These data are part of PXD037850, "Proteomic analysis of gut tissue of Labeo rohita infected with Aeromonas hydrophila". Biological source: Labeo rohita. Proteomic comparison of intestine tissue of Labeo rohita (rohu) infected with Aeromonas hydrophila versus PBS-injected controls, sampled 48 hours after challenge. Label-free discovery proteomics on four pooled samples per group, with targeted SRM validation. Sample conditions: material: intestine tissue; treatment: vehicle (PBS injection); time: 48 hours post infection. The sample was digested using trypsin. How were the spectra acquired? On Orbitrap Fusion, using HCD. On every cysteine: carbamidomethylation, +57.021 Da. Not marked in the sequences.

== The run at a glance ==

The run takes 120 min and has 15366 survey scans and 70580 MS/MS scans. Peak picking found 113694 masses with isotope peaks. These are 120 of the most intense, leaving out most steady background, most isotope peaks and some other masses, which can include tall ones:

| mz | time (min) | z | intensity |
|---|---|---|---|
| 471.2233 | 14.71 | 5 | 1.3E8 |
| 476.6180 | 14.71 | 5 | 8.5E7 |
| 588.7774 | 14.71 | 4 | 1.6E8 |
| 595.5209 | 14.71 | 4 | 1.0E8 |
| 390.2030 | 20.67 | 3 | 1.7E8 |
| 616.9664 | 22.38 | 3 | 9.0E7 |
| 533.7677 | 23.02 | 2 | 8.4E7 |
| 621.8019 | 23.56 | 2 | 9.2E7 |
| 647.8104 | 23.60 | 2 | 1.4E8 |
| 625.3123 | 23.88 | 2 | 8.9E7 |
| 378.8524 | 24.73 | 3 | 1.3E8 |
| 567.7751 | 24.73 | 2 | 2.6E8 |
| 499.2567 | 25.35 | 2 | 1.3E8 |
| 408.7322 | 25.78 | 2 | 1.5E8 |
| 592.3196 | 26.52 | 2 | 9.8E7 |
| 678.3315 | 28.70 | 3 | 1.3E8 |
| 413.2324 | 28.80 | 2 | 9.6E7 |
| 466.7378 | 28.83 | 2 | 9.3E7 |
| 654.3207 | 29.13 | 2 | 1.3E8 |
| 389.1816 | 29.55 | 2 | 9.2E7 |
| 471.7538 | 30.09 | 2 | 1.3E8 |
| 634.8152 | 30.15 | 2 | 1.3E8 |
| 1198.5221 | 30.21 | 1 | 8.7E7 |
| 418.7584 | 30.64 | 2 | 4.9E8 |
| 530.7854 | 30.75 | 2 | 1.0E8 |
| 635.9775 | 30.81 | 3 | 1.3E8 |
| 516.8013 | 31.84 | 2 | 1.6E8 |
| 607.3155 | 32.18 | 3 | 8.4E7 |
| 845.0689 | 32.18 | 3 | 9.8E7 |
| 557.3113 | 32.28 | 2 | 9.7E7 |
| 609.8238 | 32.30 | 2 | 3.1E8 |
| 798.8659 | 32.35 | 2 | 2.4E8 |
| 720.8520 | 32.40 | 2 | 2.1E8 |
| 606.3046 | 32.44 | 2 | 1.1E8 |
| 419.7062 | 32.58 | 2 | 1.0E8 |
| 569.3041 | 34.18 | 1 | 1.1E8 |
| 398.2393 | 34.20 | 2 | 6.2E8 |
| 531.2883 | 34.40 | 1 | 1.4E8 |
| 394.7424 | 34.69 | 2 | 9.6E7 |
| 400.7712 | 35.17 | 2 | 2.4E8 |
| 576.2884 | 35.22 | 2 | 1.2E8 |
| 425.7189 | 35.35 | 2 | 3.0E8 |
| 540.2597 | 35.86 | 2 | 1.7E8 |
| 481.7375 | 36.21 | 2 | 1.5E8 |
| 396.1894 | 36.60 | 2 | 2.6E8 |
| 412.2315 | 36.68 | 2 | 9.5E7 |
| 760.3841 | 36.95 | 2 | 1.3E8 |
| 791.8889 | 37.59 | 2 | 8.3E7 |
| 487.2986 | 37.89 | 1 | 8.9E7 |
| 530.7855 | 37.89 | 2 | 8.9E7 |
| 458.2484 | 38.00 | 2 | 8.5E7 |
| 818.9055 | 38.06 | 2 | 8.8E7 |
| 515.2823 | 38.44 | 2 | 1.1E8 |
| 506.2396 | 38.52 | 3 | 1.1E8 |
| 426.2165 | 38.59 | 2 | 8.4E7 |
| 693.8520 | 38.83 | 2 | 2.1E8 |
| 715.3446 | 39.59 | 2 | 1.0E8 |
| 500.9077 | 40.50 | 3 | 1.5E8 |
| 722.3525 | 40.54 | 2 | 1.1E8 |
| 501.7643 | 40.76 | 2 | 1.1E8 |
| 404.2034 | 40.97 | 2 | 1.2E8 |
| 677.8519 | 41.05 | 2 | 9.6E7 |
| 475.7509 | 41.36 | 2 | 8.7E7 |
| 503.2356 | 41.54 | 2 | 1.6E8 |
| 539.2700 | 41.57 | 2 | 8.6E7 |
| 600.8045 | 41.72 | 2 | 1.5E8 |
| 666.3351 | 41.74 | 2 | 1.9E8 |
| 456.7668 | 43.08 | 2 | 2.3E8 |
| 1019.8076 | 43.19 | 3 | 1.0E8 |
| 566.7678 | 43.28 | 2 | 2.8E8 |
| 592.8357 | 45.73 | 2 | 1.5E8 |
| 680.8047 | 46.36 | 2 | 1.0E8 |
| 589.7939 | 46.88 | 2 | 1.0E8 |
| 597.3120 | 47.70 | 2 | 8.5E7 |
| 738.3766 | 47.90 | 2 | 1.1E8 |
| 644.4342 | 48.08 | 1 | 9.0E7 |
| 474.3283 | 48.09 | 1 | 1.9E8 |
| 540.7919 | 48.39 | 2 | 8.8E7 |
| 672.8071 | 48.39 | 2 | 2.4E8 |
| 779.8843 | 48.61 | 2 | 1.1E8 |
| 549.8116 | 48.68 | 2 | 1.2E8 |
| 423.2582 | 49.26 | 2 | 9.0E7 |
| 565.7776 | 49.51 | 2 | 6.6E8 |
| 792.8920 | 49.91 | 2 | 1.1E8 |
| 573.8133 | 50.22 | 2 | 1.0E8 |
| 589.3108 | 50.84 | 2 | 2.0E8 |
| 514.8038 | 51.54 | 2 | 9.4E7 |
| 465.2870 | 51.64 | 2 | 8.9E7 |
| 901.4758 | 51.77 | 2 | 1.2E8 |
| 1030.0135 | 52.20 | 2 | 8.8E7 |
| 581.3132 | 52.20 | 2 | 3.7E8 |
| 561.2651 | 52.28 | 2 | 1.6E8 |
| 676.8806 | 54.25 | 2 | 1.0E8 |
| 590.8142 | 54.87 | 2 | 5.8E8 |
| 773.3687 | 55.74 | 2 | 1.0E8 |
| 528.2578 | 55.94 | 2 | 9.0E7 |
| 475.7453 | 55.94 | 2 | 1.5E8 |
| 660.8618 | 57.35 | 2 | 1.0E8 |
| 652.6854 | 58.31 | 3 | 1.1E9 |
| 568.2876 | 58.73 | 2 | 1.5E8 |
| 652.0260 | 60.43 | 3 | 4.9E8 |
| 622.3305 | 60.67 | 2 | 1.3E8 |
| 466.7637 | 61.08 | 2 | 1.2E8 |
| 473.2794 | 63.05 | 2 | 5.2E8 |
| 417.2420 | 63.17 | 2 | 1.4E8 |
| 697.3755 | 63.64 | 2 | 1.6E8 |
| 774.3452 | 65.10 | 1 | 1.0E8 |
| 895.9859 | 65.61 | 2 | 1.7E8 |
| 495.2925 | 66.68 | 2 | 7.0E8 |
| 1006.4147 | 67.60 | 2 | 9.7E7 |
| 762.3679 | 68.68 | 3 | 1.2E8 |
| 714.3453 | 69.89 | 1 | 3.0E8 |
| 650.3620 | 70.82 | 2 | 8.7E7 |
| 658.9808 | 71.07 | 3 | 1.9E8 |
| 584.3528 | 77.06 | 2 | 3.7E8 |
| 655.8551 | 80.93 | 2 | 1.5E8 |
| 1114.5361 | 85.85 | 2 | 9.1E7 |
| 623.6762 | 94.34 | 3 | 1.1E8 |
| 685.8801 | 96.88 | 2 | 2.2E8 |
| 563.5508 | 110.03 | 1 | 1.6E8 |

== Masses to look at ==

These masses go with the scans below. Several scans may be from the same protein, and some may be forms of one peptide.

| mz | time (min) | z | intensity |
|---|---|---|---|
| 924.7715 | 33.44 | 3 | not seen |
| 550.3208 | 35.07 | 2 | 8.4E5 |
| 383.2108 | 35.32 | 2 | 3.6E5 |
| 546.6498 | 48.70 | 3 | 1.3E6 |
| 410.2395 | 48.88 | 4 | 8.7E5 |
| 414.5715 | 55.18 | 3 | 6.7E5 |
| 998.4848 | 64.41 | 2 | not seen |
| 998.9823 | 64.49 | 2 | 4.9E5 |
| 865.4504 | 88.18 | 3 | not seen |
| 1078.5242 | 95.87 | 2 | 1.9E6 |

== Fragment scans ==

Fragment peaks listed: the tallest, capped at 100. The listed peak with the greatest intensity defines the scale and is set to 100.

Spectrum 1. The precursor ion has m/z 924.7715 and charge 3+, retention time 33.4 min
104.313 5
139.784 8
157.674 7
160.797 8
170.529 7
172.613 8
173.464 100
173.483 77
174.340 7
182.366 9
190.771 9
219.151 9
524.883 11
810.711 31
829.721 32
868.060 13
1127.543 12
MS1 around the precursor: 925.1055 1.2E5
Matched peaks: none
First choice: no peptide assigned

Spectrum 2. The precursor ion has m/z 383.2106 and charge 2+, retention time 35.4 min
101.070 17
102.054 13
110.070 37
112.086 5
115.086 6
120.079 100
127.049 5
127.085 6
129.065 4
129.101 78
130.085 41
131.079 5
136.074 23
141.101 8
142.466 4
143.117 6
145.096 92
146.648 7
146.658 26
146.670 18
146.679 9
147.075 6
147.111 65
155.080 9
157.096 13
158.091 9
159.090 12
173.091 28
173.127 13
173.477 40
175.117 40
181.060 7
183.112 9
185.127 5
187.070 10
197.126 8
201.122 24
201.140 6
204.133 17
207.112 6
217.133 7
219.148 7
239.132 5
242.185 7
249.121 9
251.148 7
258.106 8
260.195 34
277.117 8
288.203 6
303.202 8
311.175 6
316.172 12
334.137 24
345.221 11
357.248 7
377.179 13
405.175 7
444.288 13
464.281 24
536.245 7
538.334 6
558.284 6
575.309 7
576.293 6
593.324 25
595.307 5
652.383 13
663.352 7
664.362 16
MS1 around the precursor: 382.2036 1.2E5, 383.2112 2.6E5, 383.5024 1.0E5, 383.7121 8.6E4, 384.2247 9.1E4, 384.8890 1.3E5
Matched peaks: y1 +K (147.111) | y2 +I (260.195) | y4 +GF (464.281) | y5 +E (593.324) | y6 +A (664.362) | b2 +TA (173.091) | y1-H2O (129.101) | y1-NH3 (130.085) | y2-H2O (242.185) | y5-H2O (575.309) | y5-NH3 (576.293) | b2-H2O (155.080) | a2 (145.096) | internal AEG (258.106) | internal EGF (334.137) | internal AEGF (405.175) | Imm-E (102.054) | Imm-F (120.079)
First choice: TAEGFIK, 0.85
Protein: Scinderin (ROHU_006770, A0A498MSB3)

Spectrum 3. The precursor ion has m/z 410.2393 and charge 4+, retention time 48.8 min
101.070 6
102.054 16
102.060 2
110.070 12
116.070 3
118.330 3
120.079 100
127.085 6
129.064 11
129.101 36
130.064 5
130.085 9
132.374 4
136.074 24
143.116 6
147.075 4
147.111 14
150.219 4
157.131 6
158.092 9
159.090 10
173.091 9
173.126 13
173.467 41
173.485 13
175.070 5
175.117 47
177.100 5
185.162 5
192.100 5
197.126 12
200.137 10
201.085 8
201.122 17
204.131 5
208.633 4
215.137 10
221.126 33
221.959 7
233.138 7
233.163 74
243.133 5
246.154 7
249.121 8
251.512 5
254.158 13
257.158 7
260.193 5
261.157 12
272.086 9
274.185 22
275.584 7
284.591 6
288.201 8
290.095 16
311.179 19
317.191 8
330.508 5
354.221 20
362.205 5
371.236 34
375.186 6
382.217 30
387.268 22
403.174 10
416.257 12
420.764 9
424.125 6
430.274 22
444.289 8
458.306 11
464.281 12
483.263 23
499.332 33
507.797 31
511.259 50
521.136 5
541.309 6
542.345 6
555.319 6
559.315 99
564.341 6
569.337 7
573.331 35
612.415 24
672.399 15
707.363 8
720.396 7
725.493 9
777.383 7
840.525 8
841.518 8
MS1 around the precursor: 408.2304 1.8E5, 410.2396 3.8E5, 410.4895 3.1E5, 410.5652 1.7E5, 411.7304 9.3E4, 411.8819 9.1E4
Matched peaks: y1 +R (175.117) | y2 +V (274.185) | y3 +P (371.236) | y4 +K (499.332) | y5 +L (612.415) | y6 +L (725.493) | y7 +D (840.525) | y7++ (420.764) | y8++ +S (464.281) | y9++ +S (507.797) | y10++ +I (564.341) | b2 +RP (254.158) | b3 +G (311.179) | b4 +A (382.217) | b5 +E (511.259) | y1-NH3 (158.092) | y2-NH3 (257.158) | a4 (354.221) | a5 (483.263) | internal SSD-H2O (272.086) | internal SSD (290.095) | Imm-E (102.054)
First choice: RPGAEISSDLLKPVR, 0.99
Protein: Fibronectin (ROHU_018088, A0A498NCX8)

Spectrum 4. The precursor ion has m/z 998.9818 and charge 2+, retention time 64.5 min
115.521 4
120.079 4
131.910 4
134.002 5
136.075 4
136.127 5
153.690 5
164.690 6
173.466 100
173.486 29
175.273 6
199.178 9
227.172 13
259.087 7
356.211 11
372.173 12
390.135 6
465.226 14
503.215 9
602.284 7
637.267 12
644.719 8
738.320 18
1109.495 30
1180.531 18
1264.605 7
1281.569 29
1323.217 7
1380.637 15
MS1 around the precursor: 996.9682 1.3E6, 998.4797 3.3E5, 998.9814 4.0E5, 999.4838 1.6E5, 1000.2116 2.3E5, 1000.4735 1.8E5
Matched peaks: y5 (465.226) | y7 +GD (637.267) | y8 +T (738.320) | y12 (1109.495) | y13 +A (1180.531) | y14 +T (1281.569) | y15 +V (1380.637) | b2 +IL (227.172) | b3 +E (356.211) | a2 (199.178) | internal EE (259.087) | internal LEE (372.173)
First choice: ILEEMVTAGNTVTGDGSSSK selected as M+1, 0.90
Protein: Fibronectin (ROHU_018088, A0A498NCX8)

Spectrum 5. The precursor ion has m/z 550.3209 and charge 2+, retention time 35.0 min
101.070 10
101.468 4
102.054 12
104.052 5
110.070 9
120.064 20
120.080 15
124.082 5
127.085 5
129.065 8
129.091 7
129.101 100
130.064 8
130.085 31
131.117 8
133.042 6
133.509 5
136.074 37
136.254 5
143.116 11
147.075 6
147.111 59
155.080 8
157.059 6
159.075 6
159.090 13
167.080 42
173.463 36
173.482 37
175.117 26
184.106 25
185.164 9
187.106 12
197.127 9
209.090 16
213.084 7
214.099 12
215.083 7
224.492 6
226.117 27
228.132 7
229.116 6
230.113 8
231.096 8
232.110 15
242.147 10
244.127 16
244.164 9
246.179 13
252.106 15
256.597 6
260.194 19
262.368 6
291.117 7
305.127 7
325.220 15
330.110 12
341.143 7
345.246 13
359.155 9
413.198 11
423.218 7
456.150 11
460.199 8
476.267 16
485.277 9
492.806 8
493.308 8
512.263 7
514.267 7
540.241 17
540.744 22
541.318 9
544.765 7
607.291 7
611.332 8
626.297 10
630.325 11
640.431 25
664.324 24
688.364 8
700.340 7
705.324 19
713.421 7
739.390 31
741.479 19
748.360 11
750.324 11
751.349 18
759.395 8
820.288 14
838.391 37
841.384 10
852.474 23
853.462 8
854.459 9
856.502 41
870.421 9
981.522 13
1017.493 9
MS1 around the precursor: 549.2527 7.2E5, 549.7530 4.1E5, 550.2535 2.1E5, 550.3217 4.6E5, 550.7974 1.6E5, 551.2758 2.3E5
Matched peaks: y1 +K (147.111) | y2 +V (246.179) | y3 +V (345.246) | y6 +PVV (640.431) | y7 +T (741.479) | y8 +D (856.502) | y9++ +K (492.806) | b2 +DK (244.127) | b3 +D (359.155) | b4 +T (460.199) | b8 (854.459) | y1-H2O (129.101) | y1-NH3 (130.085) | b2-H2O (226.117) | b3-H2O (341.143) | internal DTPV (413.198) | y9++ M+1 (493.308)
First choice: DKDTPVVVVK, 0.99
Protein: Scinderin (ROHU_006770, A0A498MSB3)

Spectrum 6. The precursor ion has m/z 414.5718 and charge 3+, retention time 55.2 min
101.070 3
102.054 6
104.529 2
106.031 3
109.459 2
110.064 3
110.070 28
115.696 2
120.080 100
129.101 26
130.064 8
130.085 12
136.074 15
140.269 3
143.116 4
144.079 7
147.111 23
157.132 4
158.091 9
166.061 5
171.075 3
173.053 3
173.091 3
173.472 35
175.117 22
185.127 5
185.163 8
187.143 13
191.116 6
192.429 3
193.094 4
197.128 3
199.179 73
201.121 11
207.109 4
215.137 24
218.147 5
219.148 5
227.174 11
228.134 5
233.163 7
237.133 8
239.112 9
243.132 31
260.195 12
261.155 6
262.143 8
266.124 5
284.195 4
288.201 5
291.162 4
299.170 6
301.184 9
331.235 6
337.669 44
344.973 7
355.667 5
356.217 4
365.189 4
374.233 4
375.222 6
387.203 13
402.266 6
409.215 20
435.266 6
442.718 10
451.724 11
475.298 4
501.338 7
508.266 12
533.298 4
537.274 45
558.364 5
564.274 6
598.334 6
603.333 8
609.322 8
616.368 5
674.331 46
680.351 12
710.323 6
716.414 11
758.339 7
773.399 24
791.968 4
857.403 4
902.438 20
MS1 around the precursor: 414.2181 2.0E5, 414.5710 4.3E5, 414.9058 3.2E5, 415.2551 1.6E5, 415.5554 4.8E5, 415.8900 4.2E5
Matched peaks: none
First choice: unknown

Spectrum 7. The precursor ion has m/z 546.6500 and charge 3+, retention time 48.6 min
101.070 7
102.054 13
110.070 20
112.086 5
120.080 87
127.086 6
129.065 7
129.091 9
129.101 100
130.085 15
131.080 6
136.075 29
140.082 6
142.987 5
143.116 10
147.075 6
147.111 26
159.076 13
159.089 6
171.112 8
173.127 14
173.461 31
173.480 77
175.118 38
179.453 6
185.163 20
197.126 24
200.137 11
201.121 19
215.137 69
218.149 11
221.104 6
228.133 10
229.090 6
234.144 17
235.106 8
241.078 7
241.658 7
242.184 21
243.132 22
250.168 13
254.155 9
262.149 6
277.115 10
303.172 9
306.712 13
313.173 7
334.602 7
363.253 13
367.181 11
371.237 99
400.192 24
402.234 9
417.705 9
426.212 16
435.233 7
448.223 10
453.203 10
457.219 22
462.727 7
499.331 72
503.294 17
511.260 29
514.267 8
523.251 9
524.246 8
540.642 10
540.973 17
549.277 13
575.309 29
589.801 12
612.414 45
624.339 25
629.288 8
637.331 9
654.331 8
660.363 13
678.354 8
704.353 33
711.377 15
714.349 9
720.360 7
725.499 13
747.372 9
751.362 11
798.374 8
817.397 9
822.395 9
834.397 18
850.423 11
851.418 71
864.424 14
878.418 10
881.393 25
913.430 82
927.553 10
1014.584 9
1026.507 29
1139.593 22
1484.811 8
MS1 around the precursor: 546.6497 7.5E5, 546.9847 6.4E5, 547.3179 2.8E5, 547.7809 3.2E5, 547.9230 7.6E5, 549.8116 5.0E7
Same neutral mass as scan 3, in a different charge state and at about the same time. The peaks in common include scan 3's b2, b5, y1, y3, y4, y5 and y6.
Matched peaks: y1 +R (175.118) | y3 +PV (371.237) | y4 +K (499.331) | y4++ (250.168) | y5 +L (612.414) | y5++ (306.712) | y6 +L (725.499) | y6++ (363.253) | y8 +SD (927.553) | y9 +S (1014.584) | b2 +RP (254.155) | b5 +GAE (511.260) | b6 +I (624.339) | b7 +S (711.377) | b9 +SD (913.430) | b9++ (457.219) | b10 +L (1026.507) | b11 +L (1139.593) | y4-NH3++ (241.658) | precursor-H2O+++ (540.642) | precursor-NH3+++ (540.973) | Imm-E (102.054) | Imm-R-NH3 (112.086)
First choice: RPGAEISSDLLKPVR, 0.99
Protein: Fibronectin (ROHU_018088, A0A498NCX8)

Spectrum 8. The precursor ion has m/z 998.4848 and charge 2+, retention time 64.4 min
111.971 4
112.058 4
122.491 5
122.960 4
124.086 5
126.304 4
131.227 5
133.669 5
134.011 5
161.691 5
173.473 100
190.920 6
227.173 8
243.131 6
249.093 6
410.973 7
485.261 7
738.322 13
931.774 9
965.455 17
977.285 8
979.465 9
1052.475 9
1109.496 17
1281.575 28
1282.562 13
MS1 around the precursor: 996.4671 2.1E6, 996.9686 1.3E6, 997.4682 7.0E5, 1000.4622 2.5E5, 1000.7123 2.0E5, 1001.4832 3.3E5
Matched peaks: y8 (738.322) | y11 +NTV (1052.475) | y12 +G (1109.496) | y14 +TA (1281.575) | b2 +IL (227.173) | b4 +EE (485.261)
First choice: ILEEMVTAGNTVTGDGSSSK, 0.90
Protein: Fibronectin (ROHU_018088, A0A498NCX8)

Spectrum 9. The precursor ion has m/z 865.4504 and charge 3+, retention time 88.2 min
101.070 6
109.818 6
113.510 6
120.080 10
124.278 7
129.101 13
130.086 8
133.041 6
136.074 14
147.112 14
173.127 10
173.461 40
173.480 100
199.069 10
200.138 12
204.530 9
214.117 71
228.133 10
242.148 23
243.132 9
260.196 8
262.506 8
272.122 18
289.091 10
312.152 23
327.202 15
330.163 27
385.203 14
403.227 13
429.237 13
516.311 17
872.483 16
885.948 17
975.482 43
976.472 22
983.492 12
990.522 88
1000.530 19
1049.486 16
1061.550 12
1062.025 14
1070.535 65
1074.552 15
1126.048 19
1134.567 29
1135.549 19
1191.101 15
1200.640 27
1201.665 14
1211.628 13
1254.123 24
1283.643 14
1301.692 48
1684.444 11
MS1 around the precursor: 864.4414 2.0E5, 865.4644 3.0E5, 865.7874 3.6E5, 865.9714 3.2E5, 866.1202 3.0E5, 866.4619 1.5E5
Matched peaks: y1 +K (147.112) | y4 +ANA (403.227) | y9 (872.483) | y18++ (990.522) | y19++ +C (1070.535) | y20++ +Q (1134.567) | y21++ +I (1191.101) | b2 +VN (214.117) | b3 +I (327.202) | y1-H2O (129.101) | y1-NH3 (130.086) | y2-H2O (200.138) | y19-NH3++ (1062.025) | y20-NH3++ (1126.048) | internal AVA (242.148) | Imm-Q (101.070) | Imm-C(cam) (133.041)
First choice: VNIQCPIECLRPELLADAVANAK, 0.90
Protein: Fibronectin (ROHU_018088, A0A498NCX8)

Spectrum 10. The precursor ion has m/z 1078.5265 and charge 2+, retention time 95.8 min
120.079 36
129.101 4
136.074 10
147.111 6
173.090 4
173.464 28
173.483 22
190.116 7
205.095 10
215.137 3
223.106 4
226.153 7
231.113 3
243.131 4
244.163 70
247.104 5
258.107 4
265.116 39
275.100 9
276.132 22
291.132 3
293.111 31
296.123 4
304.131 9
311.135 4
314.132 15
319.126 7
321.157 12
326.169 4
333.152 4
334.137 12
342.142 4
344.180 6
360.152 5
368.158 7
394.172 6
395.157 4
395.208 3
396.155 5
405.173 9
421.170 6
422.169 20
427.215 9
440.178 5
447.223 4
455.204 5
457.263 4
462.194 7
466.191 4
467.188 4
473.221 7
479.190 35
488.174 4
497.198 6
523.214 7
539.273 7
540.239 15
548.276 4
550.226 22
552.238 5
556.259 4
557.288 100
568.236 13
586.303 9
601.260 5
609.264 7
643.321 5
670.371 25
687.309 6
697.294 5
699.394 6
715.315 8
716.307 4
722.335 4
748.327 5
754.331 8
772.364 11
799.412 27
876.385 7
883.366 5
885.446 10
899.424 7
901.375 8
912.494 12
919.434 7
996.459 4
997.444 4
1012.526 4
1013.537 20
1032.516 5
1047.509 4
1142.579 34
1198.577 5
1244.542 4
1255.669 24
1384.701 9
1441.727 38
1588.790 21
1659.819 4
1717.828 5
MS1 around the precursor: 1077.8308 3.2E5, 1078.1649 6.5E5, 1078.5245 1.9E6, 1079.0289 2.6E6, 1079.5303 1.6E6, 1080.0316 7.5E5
Matched peaks: y1 +K (147.111) | y2 +P (244.163) | y5 +PTD (557.288) | y6 +L (670.371) | y7 +E (799.412) | y8 +I (912.494) | y9 +T (1013.537) | y10 +E (1142.579) | y11 +I (1255.669) | y12 +E (1384.701) | y13 +G (1441.727) | y14 +F (1588.790) | y15 +A (1659.819) | b2 +EY (293.111) | b3 +F (440.178) | b4 +G (497.198) | b5 +A (568.236) | b8 +FGE (901.375) | b11 +IET (1244.542) | y1-H2O (129.101) | y2-H2O (226.153) | y5-H2O (539.273) | b2-H2O (275.100) | b3-H2O (422.169) | b4-H2O (479.190) | b5-H2O (550.226) | b6-H2O (697.294) | a2 (265.116) | a5 (540.239) | internal FG (205.095) | internal TI (215.137) | internal EI (243.131) | internal FGA (276.132) | internal PTD-H2O (296.123) | internal YF (311.135) | internal PTD (314.132) | internal IET-H2O (326.169) | internal GAFG (333.152) | internal FGE (334.137) | internal IET (344.180) | internal YFG (368.158) | internal AFGE (405.173) | internal LPTD (427.215) | internal FGEI (447.223) | internal IETI (457.263) | internal EIET (473.221) | Imm-F (120.079) | Imm-Y (136.074)
First choice: EYFGAFGEIETIELPTDPK, 0.99
Protein: a variant or close relative of Heterogeneous nuclear ribonucleoprotein A/B (H4Q32_021137, A0ABQ8M2D0)

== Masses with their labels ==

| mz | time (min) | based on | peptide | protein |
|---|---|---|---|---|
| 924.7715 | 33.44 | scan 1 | unknown | - |
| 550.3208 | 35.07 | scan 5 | DKDTPVVVVK | Scinderin (A0A498MSB3) |
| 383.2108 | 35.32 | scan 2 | TAEGFIK | Scinderin (A0A498MSB3) |
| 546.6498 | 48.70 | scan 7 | RPGAEISSDLLKPVR | Fibronectin (A0A498NCX8) |
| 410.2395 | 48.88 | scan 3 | RPGAEISSDLLKPVR | Fibronectin (A0A498NCX8) |
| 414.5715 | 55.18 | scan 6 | unknown | - |
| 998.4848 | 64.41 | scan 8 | ILEEMVTAGNTVTGDGSSSK | Fibronectin (A0A498NCX8) |
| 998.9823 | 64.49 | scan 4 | ILEEMVTAGNTVTGDGSSSK selected as M+1 | Fibronectin (A0A498NCX8) |
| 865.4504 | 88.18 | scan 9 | VNIQCPIECLRPELLADAVANAK | Fibronectin (A0A498NCX8) |
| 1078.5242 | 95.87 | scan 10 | EYFGAFGEIETIELPTDPK | a variant or close relative of Heterogeneous nuclear ribonucleoprotein A/B (A0ABQ8M2D0) |

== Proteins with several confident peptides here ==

- Scans 2 and 5: 2 peptides of Scinderin (ROHU_006770, A0A498MSB3). These scans cover residues 577-583 and 899-908 of its 1018 residues.
- Scans 3, 4, 7, 8 and 9: 3 peptides of Fibronectin (ROHU_018088, A0A498NCX8). These scans cover residues 2146-2165, 2297-2311 and 2318-2340 of its 2343 residues.